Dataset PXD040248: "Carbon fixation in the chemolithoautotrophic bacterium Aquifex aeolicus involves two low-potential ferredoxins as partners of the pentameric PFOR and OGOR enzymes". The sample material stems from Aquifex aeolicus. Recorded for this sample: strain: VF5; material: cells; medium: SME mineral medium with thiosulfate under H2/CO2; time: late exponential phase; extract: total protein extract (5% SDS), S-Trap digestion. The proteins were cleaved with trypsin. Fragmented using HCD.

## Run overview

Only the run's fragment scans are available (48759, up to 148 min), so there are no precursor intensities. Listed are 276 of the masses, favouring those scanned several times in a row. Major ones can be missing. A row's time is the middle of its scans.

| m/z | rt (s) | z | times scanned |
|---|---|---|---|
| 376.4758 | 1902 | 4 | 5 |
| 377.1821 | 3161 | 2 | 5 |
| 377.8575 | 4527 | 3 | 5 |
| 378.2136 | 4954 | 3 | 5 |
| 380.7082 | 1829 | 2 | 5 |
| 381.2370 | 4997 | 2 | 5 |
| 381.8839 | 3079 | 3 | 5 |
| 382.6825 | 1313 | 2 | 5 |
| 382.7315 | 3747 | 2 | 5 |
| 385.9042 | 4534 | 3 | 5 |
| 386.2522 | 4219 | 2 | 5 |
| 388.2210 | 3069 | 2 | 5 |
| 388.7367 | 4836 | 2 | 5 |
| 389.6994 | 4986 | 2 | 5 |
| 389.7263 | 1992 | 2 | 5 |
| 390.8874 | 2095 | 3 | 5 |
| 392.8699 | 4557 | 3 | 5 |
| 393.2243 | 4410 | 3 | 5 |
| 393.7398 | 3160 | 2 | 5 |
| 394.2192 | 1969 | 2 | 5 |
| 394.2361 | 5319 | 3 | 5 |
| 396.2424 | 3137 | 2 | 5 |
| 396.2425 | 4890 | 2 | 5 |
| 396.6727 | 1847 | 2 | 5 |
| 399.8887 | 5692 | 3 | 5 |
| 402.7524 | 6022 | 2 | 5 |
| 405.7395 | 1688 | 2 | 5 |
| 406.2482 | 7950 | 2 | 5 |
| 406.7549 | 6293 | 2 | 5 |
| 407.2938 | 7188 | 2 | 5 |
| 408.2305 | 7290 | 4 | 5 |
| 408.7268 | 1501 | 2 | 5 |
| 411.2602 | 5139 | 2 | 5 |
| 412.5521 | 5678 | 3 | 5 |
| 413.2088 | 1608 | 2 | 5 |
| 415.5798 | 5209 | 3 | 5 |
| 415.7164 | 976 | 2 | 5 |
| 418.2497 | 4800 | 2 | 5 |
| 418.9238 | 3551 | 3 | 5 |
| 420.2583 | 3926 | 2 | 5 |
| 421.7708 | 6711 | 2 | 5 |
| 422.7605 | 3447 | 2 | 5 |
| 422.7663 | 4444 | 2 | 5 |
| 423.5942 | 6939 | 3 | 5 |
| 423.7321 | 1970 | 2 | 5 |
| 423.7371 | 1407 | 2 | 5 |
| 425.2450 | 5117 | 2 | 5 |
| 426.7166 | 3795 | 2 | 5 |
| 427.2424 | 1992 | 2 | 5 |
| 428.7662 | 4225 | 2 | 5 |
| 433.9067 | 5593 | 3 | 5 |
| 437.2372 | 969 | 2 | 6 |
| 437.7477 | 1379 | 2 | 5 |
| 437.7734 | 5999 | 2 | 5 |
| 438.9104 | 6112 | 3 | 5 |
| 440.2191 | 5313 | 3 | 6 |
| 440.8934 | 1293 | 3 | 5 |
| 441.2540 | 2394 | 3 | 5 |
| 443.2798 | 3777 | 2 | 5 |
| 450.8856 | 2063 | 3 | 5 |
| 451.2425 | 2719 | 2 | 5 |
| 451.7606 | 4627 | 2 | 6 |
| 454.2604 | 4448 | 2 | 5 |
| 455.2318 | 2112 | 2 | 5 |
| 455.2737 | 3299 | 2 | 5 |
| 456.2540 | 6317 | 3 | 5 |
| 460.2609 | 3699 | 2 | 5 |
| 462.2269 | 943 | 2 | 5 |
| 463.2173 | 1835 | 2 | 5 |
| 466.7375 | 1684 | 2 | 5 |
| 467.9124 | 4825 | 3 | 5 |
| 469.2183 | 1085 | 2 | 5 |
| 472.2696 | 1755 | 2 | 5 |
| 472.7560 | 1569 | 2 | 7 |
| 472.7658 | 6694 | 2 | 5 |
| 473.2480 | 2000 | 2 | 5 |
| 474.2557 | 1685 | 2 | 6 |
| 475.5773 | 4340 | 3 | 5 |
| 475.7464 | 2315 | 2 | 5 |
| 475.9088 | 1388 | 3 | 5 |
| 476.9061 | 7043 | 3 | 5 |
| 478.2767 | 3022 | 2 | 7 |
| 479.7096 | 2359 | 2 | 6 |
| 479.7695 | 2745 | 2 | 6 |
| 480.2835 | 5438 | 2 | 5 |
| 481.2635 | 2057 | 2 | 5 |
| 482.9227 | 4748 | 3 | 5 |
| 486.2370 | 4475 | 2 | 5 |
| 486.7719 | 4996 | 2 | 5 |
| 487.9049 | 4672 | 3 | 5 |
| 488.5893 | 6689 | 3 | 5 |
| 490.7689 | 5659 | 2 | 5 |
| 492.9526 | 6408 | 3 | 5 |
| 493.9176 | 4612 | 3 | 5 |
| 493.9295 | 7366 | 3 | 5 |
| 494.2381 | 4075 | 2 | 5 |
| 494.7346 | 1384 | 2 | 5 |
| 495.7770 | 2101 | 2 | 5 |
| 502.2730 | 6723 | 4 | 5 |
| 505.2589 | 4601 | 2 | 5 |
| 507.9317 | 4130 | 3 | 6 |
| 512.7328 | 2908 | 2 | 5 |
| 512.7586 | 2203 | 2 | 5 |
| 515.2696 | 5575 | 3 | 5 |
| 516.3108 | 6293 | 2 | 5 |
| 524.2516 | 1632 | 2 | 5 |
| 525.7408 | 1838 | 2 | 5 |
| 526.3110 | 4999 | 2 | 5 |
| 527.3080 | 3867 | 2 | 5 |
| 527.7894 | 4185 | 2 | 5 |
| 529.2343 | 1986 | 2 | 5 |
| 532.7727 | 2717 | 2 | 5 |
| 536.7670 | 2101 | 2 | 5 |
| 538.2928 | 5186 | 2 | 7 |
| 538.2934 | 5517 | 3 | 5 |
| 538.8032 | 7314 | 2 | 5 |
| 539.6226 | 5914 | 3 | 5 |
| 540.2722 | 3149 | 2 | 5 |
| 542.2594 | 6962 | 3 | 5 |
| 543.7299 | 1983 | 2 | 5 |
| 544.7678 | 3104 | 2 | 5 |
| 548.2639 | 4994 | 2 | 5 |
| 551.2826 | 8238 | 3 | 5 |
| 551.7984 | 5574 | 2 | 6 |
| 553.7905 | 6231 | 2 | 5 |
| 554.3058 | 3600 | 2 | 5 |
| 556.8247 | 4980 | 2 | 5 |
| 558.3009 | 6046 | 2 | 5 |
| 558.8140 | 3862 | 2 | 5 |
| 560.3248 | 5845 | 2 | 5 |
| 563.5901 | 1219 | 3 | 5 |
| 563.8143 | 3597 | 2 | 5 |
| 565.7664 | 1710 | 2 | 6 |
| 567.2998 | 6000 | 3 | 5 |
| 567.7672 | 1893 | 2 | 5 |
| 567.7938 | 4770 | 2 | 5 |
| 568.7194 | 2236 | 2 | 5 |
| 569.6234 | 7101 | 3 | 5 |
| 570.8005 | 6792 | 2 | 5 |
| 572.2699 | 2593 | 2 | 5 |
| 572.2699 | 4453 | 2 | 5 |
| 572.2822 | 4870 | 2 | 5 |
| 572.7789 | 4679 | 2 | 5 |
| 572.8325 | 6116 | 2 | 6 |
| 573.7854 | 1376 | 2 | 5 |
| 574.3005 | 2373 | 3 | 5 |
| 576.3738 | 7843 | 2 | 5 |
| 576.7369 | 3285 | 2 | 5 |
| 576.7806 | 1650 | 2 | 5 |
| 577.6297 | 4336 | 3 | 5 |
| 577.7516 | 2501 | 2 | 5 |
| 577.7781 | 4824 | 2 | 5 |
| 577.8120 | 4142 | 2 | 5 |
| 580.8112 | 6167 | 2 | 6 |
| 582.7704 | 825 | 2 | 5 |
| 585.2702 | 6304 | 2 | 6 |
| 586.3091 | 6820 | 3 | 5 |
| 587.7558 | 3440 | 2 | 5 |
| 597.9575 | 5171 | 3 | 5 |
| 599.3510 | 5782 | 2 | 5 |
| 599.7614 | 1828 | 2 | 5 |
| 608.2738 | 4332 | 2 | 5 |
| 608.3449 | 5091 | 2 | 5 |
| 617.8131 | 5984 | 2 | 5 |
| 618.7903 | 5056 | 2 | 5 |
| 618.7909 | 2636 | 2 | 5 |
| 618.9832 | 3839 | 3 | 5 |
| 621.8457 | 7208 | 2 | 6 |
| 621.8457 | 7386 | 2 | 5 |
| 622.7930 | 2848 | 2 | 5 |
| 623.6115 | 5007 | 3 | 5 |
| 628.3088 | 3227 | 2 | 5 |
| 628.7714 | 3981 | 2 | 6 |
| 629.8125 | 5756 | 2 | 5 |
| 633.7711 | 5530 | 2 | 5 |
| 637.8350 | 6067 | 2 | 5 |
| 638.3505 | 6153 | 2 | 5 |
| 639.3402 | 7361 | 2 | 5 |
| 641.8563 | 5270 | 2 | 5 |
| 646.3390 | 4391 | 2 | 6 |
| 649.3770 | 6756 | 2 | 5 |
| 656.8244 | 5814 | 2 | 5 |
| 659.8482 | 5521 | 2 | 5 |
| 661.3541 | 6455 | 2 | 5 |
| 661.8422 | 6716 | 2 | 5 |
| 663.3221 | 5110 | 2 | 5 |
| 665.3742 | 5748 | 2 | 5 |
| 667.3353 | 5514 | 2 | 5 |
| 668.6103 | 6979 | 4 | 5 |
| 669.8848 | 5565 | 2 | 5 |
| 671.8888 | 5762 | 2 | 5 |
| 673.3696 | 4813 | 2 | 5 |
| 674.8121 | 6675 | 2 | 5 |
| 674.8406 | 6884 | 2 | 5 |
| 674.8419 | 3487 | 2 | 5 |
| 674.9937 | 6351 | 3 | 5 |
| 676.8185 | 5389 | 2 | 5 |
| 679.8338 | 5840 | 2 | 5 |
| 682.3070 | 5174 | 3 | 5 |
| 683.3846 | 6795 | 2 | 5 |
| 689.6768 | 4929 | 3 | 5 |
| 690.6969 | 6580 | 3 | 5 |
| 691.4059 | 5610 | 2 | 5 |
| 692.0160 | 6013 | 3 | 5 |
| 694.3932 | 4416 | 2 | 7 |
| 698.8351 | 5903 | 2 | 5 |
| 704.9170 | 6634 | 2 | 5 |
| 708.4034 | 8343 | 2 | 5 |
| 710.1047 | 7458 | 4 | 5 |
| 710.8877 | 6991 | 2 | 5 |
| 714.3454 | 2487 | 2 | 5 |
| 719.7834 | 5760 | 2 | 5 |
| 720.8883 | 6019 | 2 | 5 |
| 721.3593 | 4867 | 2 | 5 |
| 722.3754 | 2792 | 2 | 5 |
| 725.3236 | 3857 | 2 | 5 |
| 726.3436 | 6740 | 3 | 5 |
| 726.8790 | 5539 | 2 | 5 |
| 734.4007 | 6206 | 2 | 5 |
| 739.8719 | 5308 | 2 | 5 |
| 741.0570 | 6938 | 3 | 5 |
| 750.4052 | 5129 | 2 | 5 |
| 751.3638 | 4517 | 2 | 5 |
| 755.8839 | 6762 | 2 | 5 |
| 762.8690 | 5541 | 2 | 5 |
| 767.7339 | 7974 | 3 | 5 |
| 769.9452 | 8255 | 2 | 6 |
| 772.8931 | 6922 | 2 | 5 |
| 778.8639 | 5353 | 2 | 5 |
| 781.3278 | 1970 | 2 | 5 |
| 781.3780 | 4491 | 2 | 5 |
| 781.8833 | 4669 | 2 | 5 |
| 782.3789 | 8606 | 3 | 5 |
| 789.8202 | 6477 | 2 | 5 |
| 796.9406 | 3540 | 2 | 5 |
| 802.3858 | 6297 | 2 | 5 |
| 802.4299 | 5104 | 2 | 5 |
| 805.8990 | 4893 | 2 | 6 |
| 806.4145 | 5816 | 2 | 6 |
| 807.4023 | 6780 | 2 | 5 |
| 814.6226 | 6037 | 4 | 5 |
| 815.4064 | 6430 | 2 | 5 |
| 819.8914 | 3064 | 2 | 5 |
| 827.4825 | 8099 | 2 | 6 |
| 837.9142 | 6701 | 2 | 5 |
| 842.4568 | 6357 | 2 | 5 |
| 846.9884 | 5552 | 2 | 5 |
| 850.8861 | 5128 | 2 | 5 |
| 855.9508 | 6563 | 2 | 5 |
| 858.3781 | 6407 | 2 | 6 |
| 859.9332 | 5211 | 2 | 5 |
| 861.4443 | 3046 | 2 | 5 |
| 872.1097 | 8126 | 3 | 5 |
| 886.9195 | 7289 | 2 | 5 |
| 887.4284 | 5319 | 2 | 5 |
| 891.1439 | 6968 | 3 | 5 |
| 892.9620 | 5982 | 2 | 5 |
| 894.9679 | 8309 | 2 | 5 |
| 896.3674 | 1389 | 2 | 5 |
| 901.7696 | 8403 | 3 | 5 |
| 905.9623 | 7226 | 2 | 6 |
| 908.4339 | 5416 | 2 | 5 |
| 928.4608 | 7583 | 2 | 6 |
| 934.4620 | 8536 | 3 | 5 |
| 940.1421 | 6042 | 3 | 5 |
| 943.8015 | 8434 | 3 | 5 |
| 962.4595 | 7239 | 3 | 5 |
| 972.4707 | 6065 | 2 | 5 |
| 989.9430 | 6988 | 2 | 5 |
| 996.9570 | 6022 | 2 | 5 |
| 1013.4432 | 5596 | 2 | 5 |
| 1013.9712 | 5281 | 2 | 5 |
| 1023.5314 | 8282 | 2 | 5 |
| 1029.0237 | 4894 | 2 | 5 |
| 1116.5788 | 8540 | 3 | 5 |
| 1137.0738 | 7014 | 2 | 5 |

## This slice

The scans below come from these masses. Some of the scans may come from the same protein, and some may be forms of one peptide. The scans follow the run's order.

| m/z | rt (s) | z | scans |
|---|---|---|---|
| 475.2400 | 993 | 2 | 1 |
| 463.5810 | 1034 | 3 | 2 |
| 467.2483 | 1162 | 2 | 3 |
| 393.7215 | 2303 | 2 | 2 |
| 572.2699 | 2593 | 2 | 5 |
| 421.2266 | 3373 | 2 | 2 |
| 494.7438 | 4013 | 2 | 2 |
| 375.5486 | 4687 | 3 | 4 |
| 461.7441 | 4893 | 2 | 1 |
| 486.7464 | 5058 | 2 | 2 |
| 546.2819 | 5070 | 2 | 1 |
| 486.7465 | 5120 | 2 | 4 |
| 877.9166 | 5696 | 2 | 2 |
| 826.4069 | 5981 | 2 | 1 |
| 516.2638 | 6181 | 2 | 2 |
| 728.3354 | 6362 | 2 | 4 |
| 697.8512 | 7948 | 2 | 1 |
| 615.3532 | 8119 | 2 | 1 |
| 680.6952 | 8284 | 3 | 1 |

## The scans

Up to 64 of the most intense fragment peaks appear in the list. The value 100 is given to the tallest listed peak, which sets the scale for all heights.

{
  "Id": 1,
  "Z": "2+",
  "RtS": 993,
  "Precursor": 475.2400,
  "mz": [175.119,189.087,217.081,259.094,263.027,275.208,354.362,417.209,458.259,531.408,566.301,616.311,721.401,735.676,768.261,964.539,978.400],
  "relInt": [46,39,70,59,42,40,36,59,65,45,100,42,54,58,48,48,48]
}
Peptide: no reliable match

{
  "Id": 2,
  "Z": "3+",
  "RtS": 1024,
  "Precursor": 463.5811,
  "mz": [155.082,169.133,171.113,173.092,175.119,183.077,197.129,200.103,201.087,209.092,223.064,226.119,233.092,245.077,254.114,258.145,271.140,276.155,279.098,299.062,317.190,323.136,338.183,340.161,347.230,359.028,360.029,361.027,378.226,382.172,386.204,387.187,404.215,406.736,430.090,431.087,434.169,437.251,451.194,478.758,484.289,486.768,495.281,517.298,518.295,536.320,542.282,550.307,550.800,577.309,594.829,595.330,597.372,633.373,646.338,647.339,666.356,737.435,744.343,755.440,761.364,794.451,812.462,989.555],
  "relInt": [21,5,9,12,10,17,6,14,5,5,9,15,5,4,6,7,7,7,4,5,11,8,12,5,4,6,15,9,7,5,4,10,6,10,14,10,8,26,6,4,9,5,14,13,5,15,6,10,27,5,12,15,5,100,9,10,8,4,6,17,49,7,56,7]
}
Peptide: EAAQNNKPVVYR (near certain, 99%)
Protein: Uncharacterized lipoprotein aq_615 (aq_615, O66867)
Ions assigned: 173.09 = a2; 175.12 = y1; 183.08 = b2-H2O; 201.09 = b2; 254.11 = b3-H2O; 271.14 = int(AAQ); 317.19 = y5 2+; 338.18 = y2; 382.17 = b4-H2O; 437.25 = y3; 486.77 = y8-NH3 2+; 495.28 = y8 2+; 536.32 = y4; 550.80 = y9-NH3 2+; 594.83 = y10 2+; 595.33 = y10 2+ M+1; 633.37 = y5; 989.56 = y8

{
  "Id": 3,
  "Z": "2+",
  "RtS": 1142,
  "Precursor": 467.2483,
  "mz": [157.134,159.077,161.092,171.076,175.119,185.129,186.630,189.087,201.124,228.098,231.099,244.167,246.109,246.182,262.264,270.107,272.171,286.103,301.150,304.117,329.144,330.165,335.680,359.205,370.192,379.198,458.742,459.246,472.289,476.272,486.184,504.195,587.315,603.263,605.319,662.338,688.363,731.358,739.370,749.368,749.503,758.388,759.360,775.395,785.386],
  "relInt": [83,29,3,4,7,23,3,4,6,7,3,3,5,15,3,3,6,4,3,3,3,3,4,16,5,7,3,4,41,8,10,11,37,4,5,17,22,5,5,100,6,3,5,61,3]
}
Peptide: ALSGETEVK (near certain, 99%)
Protein: Sec-independent protein translocase protein TatA 2 (tatA2, O66478)
Ions assigned: 157.13 = a2; 185.13 = b2; 201.12 = int(LS); 231.10 = int(ET); 244.17 = a3; 246.18 = y2; 330.17 = int(TEV); 459.25 = y4-NH3; 476.27 = y4; 605.32 = y5; 662.34 = y6; 731.36 = y7-H2O; 749.37 = y7

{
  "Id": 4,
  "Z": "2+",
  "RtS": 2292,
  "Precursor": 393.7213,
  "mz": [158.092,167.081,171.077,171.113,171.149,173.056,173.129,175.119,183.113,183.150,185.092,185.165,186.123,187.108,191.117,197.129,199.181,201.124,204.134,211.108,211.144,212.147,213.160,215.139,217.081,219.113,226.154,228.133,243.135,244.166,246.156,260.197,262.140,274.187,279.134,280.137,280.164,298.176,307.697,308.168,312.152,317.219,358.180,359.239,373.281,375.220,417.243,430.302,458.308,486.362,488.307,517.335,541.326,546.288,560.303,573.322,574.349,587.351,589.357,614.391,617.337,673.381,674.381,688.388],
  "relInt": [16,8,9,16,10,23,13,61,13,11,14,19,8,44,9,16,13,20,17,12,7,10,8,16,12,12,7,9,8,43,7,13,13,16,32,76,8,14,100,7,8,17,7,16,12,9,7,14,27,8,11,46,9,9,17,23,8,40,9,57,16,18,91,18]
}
Peptide: GDPSLLGK (near certain, 99%)
Protein: tRNA-2-methylthio-N(6)-dimethylallyladenosine synthase (miaB, O66638)
Ions assigned: 173.06 = b2; 186.12 = y2-H2O; 187.11 = y2-NH3; 204.13 = y2; 280.16 = int(PSL-H2O); 298.18 = int(PSL); 307.70 = y6 2+; 317.22 = y3; 430.30 = y4; 517.34 = y5; 614.39 = y6
Probable second peptide in the scan: LSEVIAR [z=2] - 175.12 = y1; 201.12 = b2; 246.16 = y2; 359.24 = y3; 458.31 = y4; 587.35 = y5; 674.38 = y6

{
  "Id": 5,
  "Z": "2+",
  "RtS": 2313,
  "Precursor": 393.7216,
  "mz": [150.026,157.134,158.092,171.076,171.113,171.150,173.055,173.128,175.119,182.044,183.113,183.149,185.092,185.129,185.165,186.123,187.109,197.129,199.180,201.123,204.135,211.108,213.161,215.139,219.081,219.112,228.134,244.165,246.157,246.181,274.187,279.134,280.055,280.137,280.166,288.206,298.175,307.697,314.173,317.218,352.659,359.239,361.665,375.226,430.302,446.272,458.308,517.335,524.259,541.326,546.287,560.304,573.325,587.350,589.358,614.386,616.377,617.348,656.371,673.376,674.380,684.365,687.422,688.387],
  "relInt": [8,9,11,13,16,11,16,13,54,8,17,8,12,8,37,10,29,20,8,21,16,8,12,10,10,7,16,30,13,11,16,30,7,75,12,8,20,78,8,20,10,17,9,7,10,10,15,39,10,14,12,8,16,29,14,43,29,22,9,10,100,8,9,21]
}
The same precursor as scan 4 and at about the same time. Shared peaks include that scan's b2, y2, y3, y4, y5, y6 and y6 2+.
Peptide: GDPSLLGK (near certain, 99%)
Protein: tRNA-2-methylthio-N(6)-dimethylallyladenosine synthase (miaB, O66638)
Ions assigned: 173.06 = b2; 186.12 = y2-H2O; 187.11 = y2-NH3; 204.14 = y2; 280.17 = int(PSL-H2O); 298.18 = int(PSL); 307.70 = y6 2+; 317.22 = y3; 430.30 = y4; 517.34 = y5; 614.39 = y6
Probable second peptide in the scan: LSEVIAR [z=2] - 175.12 = y1; 201.12 = b2; 246.16 = y2; 359.24 = y3; 458.31 = y4; 587.35 = y5; 674.38 = y6

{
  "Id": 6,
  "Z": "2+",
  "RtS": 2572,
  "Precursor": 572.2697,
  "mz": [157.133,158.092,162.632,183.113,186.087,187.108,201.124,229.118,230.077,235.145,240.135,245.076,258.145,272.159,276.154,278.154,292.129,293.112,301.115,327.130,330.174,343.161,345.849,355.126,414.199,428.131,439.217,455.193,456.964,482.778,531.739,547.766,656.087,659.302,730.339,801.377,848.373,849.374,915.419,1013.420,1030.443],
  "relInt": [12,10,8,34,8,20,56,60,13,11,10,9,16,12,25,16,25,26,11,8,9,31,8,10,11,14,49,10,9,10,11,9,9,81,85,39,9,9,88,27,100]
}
Peptide: IDNAAGYYEK (near certain, 99%)
Protein: Uncharacterized protein (aq_378, O66700)
Ions assigned: 158.09 = int(NA-CO); 186.09 = int(NA); 201.12 = a2; 229.12 = b2; 230.08 = int(DN); 258.15 = y2-H2O; 276.15 = y2; 292.13 = int(AGY); 293.11 = int(YE); 301.12 = int(DNA); 343.16 = b3; 414.20 = b4; 439.22 = y3; 455.19 = int(AGYY); 659.30 = y5; 730.34 = y6; 801.38 = y7; 915.42 = y8; 1013.42 = y9-NH3; 1030.44 = y9

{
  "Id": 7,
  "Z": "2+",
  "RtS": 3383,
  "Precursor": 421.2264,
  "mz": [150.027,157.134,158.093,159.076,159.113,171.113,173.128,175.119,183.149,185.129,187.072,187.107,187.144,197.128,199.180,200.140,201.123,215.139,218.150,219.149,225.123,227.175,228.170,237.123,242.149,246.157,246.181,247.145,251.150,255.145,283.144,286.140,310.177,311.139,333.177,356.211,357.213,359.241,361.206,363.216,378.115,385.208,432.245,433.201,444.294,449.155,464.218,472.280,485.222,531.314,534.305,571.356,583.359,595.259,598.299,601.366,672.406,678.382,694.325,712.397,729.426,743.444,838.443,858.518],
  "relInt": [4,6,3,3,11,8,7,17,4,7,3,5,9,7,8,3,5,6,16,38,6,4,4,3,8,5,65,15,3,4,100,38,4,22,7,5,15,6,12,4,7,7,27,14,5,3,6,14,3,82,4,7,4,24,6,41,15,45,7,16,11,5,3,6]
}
Peptide: YFVADVK (near certain, 99%)
Protein: Ferredoxin oxidoreductase 2 subunit ForD (forD2, O67232)
Ions assigned: 159.08 = int(AD-CO); 171.11 = int(VA); 187.07 = int(AD); 219.15 = int(FV-CO); 228.17 = y2-H2O; 246.18 = y2; 247.15 = int(FV); 283.14 = a2; 286.14 = int(VAD); 311.14 = b2; 361.21 = y3; 385.21 = int(VADV); 432.25 = y4; 531.31 = y5; 678.38 = y6

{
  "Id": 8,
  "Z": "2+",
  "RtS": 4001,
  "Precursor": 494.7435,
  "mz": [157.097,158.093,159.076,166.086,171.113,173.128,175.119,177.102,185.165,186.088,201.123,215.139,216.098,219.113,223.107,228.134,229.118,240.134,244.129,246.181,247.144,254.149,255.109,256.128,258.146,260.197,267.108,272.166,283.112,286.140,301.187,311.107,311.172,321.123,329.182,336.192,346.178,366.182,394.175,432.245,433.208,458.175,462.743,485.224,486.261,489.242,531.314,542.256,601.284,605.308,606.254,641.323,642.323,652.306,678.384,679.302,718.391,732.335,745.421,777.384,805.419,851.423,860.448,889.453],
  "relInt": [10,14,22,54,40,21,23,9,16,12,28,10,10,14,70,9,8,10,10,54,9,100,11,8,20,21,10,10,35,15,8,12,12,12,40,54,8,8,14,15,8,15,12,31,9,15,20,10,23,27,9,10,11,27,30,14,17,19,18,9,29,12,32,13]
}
Against scan 7, this peptide measures about 147.03 Da heavier. Shared peaks include that scan's y2, y4, y5 and y6. Moved by the same mass: that scan's b2 to 458.18 (b3 here).
Peptide: M[+15.9949]YFVADVK (very likely, 90%)
Protein: Ferredoxin oxidoreductase 2 subunit ForD (forD2, O67232)
Ions assigned: 246.18 = y2; 283.11 = a2; 311.11 = b2; 394.18 = b3-CH4SO; 432.25 = y4; 458.18 = b3; 462.74 = precursor-CH4SO 2+; 531.31 = y5; 678.38 = y6

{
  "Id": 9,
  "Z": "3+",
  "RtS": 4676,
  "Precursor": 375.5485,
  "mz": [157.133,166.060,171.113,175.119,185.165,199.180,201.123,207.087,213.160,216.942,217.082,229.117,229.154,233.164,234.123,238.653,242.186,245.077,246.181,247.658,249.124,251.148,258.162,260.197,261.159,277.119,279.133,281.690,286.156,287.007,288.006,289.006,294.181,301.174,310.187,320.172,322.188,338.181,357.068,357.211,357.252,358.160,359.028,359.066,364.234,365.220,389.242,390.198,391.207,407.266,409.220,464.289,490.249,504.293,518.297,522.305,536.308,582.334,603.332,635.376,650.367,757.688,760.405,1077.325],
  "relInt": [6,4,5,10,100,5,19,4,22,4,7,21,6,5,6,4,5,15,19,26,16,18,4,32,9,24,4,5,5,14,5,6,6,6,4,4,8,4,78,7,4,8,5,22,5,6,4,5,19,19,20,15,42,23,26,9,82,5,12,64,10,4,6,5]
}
Peptide: ALHSILDEVK (near certain, 99%)
Protein: tRNA-2-methylthio-N(6)-dimethylallyladenosine synthase (miaB, O66638)
Ions assigned: 157.13 = a2; 229.15 = y2-NH3; 246.18 = y2; 320.17 = int(LHS-H2O); 322.19 = b3; 338.18 = int(LHS); 357.21 = y3-H2O; 358.16 = int(LDE); 391.21 = b4-H2O; 409.22 = b4; 490.25 = y4; 504.29 = b5-H2O; 518.30 = y9-H2O 2+; 522.31 = b5; 603.33 = y5; 635.38 = b6

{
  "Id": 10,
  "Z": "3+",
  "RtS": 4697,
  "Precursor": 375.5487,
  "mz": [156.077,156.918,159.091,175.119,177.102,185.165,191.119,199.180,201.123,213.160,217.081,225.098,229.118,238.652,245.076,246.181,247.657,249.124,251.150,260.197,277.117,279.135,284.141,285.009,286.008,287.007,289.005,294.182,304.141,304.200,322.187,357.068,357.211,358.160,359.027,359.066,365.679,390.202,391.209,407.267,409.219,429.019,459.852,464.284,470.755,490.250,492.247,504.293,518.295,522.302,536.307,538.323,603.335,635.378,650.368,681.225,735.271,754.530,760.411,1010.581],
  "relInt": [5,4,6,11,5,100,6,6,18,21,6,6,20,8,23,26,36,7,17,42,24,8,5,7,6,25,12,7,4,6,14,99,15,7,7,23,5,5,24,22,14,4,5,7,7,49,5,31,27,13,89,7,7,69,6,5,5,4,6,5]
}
Same precursor as scan 9 and at about the same time. Shared peaks include that scan's b3, b4, b5, y2, y4 and y5.
Peptide: ALHSILDEVK (near certain, 99%)
Protein: tRNA-2-methylthio-N(6)-dimethylallyladenosine synthase (miaB, O66638)
Ions assigned: 246.18 = y2; 322.19 = b3; 357.21 = y3-H2O; 358.16 = int(LDE); 391.21 = b4-H2O; 409.22 = b4; 470.76 = y8 2+; 490.25 = y4; 504.29 = b5-H2O; 518.30 = y9-H2O 2+; 522.30 = b5; 603.34 = y5

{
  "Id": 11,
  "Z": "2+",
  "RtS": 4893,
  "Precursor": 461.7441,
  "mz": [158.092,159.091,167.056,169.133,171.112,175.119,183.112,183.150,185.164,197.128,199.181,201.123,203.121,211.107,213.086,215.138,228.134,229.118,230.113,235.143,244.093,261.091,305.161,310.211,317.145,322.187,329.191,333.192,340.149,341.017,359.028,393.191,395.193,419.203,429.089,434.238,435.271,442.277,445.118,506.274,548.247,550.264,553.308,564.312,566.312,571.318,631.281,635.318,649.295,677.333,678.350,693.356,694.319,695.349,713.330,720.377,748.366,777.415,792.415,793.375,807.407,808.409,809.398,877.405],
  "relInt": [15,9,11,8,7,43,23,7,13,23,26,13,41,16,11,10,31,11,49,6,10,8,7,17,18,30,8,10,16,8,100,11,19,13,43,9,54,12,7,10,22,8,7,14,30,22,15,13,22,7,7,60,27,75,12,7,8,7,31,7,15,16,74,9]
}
Peptide: LNEMIFR (near certain, 99%)
Protein: Uncharacterized protein (aq_378, O66700)
Ions assigned: 158.09 = y1-NH3; 175.12 = y1; 211.11 = b2-NH3; 228.13 = b2; 305.16 = y2-NH3; 322.19 = y2; 340.15 = b3-NH3; 435.27 = y3; 566.31 = y4; 695.35 = y5; 720.38 = a6; 748.37 = b6; 809.40 = y6

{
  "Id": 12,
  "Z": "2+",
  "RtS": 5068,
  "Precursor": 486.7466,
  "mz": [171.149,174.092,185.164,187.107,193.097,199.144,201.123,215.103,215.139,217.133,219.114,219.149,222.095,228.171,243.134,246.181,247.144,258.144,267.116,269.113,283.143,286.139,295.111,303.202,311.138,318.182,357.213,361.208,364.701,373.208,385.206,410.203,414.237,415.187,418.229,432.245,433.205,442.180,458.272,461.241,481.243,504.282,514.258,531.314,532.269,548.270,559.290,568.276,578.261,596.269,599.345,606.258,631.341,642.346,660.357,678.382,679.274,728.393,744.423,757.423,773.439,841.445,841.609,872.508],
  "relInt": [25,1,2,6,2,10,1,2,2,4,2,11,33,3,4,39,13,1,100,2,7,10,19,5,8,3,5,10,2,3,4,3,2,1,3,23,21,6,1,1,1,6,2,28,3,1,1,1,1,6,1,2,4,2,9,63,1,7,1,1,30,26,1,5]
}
Against scan 8, the neutral mass is about 15.99 Da lighter. Shared peaks include that scan's y2, y4, y5 and y6. Shifted by that mass: scan 8's b2 to 295.11, b3 to 442.18.
Peptide: MYFVADVK (near certain, 99%)
Protein: Ferredoxin oxidoreductase 2 subunit ForD (forD2, O67232)
Ions assigned: 187.11 = int(DV-CO); 215.10 = int(DV); 219.15 = int(FV-CO); 228.17 = y2-H2O; 246.18 = y2; 247.14 = int(FV); 267.12 = a2; 283.14 = int(YF-CO); 286.14 = int(VAD); 295.11 = b2; 311.14 = int(YF); 318.18 = int(FVA); 361.21 = y3; 385.21 = int(VADV); 414.24 = y4-H2O; 432.25 = y4; 433.21 = int(FVAD); 442.18 = b3; 481.24 = int(YFVA); 531.31 = y5; 678.38 = y6; 841.45 = y7

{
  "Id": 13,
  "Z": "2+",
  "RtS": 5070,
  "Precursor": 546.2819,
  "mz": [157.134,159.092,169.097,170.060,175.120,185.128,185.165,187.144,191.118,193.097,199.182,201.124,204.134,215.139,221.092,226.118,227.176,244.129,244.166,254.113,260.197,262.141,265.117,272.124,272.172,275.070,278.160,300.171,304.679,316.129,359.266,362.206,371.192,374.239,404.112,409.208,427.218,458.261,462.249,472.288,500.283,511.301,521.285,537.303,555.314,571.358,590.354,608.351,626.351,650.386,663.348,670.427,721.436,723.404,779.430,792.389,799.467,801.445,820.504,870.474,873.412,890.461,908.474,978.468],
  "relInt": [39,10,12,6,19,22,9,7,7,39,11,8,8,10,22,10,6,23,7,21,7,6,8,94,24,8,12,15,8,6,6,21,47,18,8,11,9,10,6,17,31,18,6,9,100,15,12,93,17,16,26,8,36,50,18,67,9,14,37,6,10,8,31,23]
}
Peptide: GYFPAPPVDK via the M+1 peak (very likely, 85%)
Protein: Glutamine synthetase (glnA, O66514)
Ions assigned: 193.10 = a2; 221.09 = b2; 244.13 = y2-H2O; 262.14 = y2; 278.16 = y5 2+; 362.21 = y7 2+; 409.21 = int(PPVD); 458.26 = y4; 537.30 = y5-H2O; 555.31 = y5; 626.35 = y6; 723.40 = y7; 870.47 = y8

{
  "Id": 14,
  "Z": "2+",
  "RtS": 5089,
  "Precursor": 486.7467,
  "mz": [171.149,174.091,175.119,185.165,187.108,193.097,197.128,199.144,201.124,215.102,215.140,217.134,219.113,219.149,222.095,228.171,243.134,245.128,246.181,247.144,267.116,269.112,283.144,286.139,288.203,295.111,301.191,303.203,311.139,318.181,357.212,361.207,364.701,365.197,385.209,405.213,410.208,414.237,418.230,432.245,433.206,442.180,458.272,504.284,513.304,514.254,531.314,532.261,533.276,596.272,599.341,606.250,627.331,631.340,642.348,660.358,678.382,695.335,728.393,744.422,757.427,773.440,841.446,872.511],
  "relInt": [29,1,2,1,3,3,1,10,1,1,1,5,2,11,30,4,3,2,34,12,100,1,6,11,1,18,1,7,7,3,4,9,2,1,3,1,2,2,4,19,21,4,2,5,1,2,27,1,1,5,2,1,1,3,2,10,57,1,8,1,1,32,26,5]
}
The same precursor as scan 12 and at about the same time. Recurring here: scan 12's b2, b3, y2, y3, y4, y5, y6 and y7.
Peptide: MYFVADVK (near certain, 99%)
Protein: Ferredoxin oxidoreductase 2 subunit ForD (forD2, O67232)
Ions assigned: 187.11 = int(DV-CO); 215.10 = int(DV); 219.15 = int(FV-CO); 228.17 = y2-H2O; 246.18 = y2; 247.14 = int(FV); 267.12 = a2; 283.14 = int(YF-CO); 286.14 = int(VAD); 295.11 = b2; 311.14 = int(YF); 318.18 = int(FVA); 361.21 = y3; 385.21 = int(VADV); 410.21 = int(YFV); 414.24 = y4-H2O; 432.25 = y4; 433.21 = int(FVAD); 442.18 = b3; 513.30 = y5-H2O; 531.31 = y5; 678.38 = y6; 841.45 = y7

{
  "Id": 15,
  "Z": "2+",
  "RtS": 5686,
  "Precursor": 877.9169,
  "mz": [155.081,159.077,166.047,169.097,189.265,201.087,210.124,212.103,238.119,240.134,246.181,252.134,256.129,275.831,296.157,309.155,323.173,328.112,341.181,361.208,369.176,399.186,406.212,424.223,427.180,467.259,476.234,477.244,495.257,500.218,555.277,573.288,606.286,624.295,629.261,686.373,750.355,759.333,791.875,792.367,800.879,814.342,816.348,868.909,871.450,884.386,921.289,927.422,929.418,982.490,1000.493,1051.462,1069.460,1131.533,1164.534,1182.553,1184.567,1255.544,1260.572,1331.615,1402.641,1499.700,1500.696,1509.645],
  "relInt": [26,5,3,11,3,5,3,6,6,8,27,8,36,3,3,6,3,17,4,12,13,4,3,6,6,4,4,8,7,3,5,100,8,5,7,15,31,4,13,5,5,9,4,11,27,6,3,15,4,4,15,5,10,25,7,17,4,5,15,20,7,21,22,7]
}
Peptide: PGTPAAEMEGQIPDDVK (near certain, 99%)
Protein: tRNA-2-methylthio-N(6)-dimethylallyladenosine synthase (miaB, O66638)
Ions assigned: 155.08 = b2; 159.08 = int(GT); 169.10 = int(PA); 201.09 = int(AE); 238.12 = b3-H2O; 240.13 = int(PAA); 246.18 = y2; 256.13 = b3; 328.11 = int(PDD); 341.18 = int(TPAA); 361.21 = y3; 369.18 = int(PAAE); 406.21 = b5-H2O; 424.22 = b5; 427.18 = int(PDDV); 467.26 = a6; 476.23 = y4; 477.24 = b6-H2O; 495.26 = b6; 500.22 = int(PAAEM); 555.28 = y5-H2O; 573.29 = y5; 606.29 = b7-H2O; 624.30 = b7; 629.26 = int(PAAEME); 686.37 = y6; 750.36 = y14 2+; 791.88 = y15-H2O 2+; 792.37 = y15-NH3 2+; 800.88 = y15 2+; 868.91 = precursor-H2O 2+; 871.45 = y8; 884.39 = b9; 982.49 = y9-H2O; 1000.49 = y9; 1069.46 = b11; 1131.53 = y10; 1164.53 = b12-H2O; 1182.55 = b12; 1260.57 = y11; 1331.62 = y12; 1402.64 = y13; 1499.70 = y14; 1500.70 = y14 M+1; 1509.65 = b15

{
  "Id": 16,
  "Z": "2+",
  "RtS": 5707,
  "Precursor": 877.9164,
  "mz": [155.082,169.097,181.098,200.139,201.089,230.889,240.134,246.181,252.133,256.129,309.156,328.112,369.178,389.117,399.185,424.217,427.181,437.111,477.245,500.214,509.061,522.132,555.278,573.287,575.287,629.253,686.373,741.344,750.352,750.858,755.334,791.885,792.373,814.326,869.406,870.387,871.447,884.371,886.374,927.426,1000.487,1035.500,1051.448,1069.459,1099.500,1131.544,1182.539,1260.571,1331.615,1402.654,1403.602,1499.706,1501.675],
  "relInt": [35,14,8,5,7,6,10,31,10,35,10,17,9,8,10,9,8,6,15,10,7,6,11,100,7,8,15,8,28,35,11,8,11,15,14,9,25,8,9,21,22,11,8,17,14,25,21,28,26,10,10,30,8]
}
The same precursor as scan 15 and at about the same time. The peaks in common include that scan's y8, y9, y10, y11, y12, y13, y14 and y14 2+.
Peptide: PGTPAAEMEGQIPDDVK (near certain, 99%)
Protein: tRNA-2-methylthio-N(6)-dimethylallyladenosine synthase (miaB, O66638)
Ions assigned: 155.08 = b2; 169.10 = int(PA); 240.13 = int(PAA); 246.18 = y2; 256.13 = b3; 328.11 = int(PDD); 369.18 = int(PAAE); 424.22 = b5; 427.18 = int(PDDV); 477.25 = b6-H2O; 500.21 = int(PAAEM); 555.28 = y5-H2O; 573.29 = y5; 686.37 = y6; 741.34 = y14-H2O 2+; 750.35 = y14 2+; 750.86 = y14 2+ M+1; 755.33 = b8; 791.89 = y15-H2O 2+; 792.37 = y15-NH3 2+; 869.41 = precursor-NH3 2+; 871.45 = y8; 884.37 = b9; 1000.49 = y9; 1051.45 = b11-H2O; 1069.46 = b11; 1131.54 = y10; 1182.54 = b12; 1260.57 = y11; 1331.62 = y12; 1402.65 = y13; 1499.71 = y14

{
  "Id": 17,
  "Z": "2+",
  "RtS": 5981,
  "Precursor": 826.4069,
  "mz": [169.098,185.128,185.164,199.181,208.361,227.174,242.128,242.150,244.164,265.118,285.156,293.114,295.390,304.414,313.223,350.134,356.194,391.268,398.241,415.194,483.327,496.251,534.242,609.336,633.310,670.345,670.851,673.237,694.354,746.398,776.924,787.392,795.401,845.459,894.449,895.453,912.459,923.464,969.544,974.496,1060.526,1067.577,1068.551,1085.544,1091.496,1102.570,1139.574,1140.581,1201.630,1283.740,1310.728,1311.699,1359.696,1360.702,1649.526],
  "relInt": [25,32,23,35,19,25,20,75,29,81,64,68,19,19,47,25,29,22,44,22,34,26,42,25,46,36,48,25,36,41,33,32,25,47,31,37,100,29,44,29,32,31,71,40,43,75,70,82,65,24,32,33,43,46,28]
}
Peptide: YEGTVQEVLVEEEK (near certain, 99%)
Protein: tRNA-2-methylthio-N(6)-dimethylallyladenosine synthase (miaB, O66638)
Ions assigned: 265.12 = a2; 293.11 = b2; 350.13 = b3; 534.24 = y4; 633.31 = y5; 746.40 = y6; 845.46 = y7; 974.50 = y8; 1085.54 = y9-NH3; 1102.57 = y9; 1201.63 = y10; 1359.70 = y12; 1360.70 = y12 M+1

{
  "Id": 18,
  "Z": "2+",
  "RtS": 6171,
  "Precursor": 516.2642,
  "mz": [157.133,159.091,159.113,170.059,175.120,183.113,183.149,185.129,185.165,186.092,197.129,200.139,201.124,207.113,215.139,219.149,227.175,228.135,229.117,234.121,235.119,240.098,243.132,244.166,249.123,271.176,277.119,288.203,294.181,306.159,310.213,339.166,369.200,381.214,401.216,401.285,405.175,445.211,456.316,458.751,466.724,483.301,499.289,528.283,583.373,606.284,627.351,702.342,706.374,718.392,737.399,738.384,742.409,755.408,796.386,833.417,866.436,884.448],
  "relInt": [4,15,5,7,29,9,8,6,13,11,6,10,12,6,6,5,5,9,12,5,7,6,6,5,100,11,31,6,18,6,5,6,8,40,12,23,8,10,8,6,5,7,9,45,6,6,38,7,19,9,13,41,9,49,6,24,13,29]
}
Peptide: FEQVFSFK (near certain, 99%)
Protein: tRNA-2-methylthio-N(6)-dimethylallyladenosine synthase (miaB, O66638)
Ions assigned: 200.14 = int(QV-CO); 228.14 = int(QV); 249.12 = a2; 277.12 = b2; 294.18 = y2; 369.20 = y6-H2O 2+; 381.21 = y3; 405.18 = b3; 528.28 = y4; 627.35 = y5; 737.40 = y6-H2O; 738.38 = y6-NH3; 755.41 = y6; 866.44 = y7-H2O; 884.45 = y7

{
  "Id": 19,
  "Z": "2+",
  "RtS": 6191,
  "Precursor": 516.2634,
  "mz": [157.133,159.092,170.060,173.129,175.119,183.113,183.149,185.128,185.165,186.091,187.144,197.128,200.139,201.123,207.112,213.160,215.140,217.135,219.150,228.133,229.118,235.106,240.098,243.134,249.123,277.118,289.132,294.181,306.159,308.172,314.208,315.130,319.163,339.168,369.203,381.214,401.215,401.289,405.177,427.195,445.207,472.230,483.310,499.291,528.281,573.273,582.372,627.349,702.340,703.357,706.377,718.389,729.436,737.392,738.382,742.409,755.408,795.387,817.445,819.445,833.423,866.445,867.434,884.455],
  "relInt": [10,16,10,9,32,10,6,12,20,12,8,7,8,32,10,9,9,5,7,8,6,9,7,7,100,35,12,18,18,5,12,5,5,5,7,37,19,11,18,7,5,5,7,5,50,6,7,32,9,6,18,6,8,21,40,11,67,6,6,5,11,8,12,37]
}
Same precursor as scan 18 and at about the same time. Shared peaks include that scan's b2, b3, y2, y3, y4, y5, y6 and y7.
Peptide: FEQVFSFK (near certain, 99%)
Protein: tRNA-2-methylthio-N(6)-dimethylallyladenosine synthase (miaB, O66638)
Ions assigned: 200.14 = int(QV-CO); 207.11 = int(FS-CO); 228.13 = int(QV); 235.11 = int(FS); 249.12 = a2; 277.12 = b2; 294.18 = y2; 369.20 = y6-H2O 2+; 381.21 = y3; 405.18 = b3; 528.28 = y4; 627.35 = y5; 737.39 = y6-H2O; 738.38 = y6-NH3; 755.41 = y6; 866.45 = y7-H2O; 884.46 = y7

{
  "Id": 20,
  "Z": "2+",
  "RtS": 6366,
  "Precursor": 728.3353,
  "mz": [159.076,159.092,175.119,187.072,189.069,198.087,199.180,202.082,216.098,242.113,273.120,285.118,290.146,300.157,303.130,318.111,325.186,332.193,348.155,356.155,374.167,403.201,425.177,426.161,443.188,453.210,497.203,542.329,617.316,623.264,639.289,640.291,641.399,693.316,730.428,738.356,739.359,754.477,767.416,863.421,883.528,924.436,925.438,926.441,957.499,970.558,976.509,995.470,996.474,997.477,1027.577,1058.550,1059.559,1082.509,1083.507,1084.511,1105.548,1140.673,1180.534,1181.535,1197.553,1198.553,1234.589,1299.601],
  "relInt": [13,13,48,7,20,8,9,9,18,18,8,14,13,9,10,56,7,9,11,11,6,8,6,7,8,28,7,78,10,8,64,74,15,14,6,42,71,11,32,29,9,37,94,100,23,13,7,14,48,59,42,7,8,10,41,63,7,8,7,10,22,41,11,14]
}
Peptide: ASTNSAWVWYDR (near certain, 99%)
Protein: Ferredoxin oxidoreductase 2 subunit ForD (forD2, O67232)
Ions assigned: 159.08 = b2; 159.09 = imm. W; 175.12 = y1; 242.11 = b3-H2O; 273.12 = y2-NH3; 285.12 = int(STN-H2O); 290.15 = y2; 303.13 = int(STN); 356.16 = b4-H2O; 374.17 = b4; 443.19 = b5-H2O; 453.21 = y3; 639.29 = y4; 640.29 = y10-H2O 2+; 738.36 = y5; 924.44 = y6; 995.47 = y7; 1082.51 = y8

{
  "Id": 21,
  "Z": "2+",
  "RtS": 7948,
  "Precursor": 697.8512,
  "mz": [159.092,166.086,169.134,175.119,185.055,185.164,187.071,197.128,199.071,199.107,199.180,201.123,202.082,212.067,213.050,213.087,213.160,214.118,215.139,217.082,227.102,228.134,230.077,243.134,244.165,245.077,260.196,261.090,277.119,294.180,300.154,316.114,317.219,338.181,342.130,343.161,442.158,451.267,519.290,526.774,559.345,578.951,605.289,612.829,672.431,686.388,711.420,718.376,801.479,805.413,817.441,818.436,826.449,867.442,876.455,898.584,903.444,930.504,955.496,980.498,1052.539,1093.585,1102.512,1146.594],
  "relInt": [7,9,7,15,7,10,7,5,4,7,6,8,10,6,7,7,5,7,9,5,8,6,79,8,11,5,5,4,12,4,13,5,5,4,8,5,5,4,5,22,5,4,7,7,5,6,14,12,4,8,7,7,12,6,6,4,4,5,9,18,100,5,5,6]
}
Peptide: DNIPEDFLIYR (near certain, 99%)
Protein: Uncharacterized protein (aq_378, O66700)
Ions assigned: 175.12 = y1; 199.11 = int(PE-CO); 202.08 = a2; 212.07 = b2-H2O; 213.05 = b2-NH3; 217.08 = int(ED-CO); 227.10 = int(PE); 228.13 = int(NI); 230.08 = b2; 245.08 = int(ED); 338.18 = y2; 342.13 = int(PED); 343.16 = b3; 451.27 = y3; 526.77 = y8 2+; 711.42 = y5; 826.45 = y6; 955.50 = y7; 1052.54 = y8

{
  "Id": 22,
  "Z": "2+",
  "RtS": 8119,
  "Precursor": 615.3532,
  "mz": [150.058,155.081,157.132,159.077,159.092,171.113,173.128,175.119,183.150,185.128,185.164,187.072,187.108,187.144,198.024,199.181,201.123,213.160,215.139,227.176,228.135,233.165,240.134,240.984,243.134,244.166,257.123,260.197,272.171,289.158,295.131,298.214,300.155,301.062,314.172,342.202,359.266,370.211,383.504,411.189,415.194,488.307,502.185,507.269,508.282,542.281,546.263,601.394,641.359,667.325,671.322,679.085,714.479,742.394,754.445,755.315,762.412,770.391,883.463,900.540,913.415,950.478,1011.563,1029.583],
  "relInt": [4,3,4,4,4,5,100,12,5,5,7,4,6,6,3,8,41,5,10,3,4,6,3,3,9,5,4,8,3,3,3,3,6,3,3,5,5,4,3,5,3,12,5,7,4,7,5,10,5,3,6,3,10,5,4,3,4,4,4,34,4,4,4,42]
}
Peptide: SLEGELLEVIK (near certain, 99%)
Protein: tRNA-2-methylthio-N(6)-dimethylallyladenosine synthase (miaB, O66638)
Ions assigned: 159.08 = int(EG-CO); 173.13 = a2; 185.16 = int(VI-CO); 187.07 = int(EG); 199.18 = int(LL-CO); 201.12 = b2; 213.16 = int(VI); 215.14 = int(LE-CO); 227.18 = int(LL); 243.13 = int(LE); 260.20 = y2; 300.16 = int(LEG); 342.20 = int(LEV); 359.27 = y3; 488.31 = y4; 601.39 = y5; 714.48 = y6; 742.39 = b7; 900.54 = y8; 1011.56 = y9-H2O; 1029.58 = y9

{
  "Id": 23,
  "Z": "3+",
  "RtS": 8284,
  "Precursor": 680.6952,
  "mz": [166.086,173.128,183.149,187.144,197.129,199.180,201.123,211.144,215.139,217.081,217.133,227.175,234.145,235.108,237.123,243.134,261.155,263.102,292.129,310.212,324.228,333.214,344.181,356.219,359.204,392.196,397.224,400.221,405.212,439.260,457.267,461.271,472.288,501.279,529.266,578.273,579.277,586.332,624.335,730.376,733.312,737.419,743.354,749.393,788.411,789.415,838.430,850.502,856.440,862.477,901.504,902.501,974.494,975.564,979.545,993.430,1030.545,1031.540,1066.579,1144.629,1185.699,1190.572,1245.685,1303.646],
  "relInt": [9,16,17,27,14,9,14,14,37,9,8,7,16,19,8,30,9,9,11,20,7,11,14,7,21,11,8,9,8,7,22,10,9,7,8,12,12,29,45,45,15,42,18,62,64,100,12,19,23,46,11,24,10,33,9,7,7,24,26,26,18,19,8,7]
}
Peptide: DFEKPIPFSELLYQVSK (near certain, 99%)
Protein: tRNA-2-methylthio-N(6)-dimethylallyladenosine synthase (miaB, O66638)
Ions assigned: 234.15 = y2; 235.11 = a2; 263.10 = b2; 333.21 = y3; 356.22 = int(ELL); 405.21 = b7-H2O 2+; 461.27 = y4; 624.34 = y5; 730.38 = b6; 737.42 = y6; 850.50 = y7; 974.49 = b8; 979.55 = y8; 1066.58 = y9; 1190.57 = b10; 1303.65 = b11
Probable second peptide in the scan: TVAQEVDIPIIIYNIPSR [z=3] - 201.12 = b2; 359.20 = y3; 400.22 = b4; 472.29 = y4; 586.33 = y5; 743.35 = b7; 749.39 = y6; 856.44 = b8; 862.48 = y7; 975.56 = y8; 1185.70 = y10

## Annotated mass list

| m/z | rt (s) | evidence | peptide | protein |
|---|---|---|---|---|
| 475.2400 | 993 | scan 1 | unknown | - |
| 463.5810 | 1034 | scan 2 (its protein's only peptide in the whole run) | EAAQNNKPVVYR | aq_615 (rests on one peptide) |
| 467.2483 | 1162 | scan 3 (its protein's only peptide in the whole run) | ALSGETEVK | tatA2 (rests on one peptide) |
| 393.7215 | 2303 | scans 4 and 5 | GDPSLLGK | miaB |
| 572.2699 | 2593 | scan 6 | IDNAAGYYEK | Uncharacterized protein (O66700) |
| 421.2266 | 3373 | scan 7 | YFVADVK | forD2 |
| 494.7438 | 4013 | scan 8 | M[+15.9949]YFVADVK | forD2 |
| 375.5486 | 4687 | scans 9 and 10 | ALHSILDEVK | miaB |
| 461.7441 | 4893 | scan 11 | LNEMIFR | Uncharacterized protein (O66700) |
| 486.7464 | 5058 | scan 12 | MYFVADVK | forD2 |
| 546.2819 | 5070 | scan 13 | GYFPAPPVDK via the M+1 peak | glnA |
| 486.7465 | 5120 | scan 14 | MYFVADVK | forD2 |
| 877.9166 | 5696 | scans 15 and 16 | PGTPAAEMEGQIPDDVK | miaB |
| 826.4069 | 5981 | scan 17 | YEGTVQEVLVEEEK | miaB |
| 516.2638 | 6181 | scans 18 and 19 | FEQVFSFK | miaB |
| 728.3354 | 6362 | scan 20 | ASTNSAWVWYDR | forD2 |
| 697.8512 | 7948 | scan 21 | DNIPEDFLIYR | Uncharacterized protein (O66700) |
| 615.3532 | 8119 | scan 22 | SLEGELLEVIK | miaB |
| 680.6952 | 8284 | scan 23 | DFEKPIPFSELLYQVSK | miaB |

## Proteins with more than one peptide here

- Scans 4, 5, 9, 10, 15, 16, 17, 18, 19, 22 and 23: 7 peptides of tRNA-2-methylthio-N(6)-dimethylallyladenosine synthase (miaB, O66638). These scans cover residues 178-187, 210-226, 329-336, 341-357, 379-392, 410-417 and 430-440 of its 440 residues.
- Scans 6, 11 and 21: 3 peptides of Uncharacterized protein (aq_378, O66700). These scans cover residues 288-297, 354-360 and 381-391 of its 453 residues.
- Scans 7, 8, 12, 14 and 20: 3 peptides of Ferredoxin oxidoreductase 2 subunit ForD (forD2, O67232). These scans cover residues 1-8 and 34-45 of its 78 residues.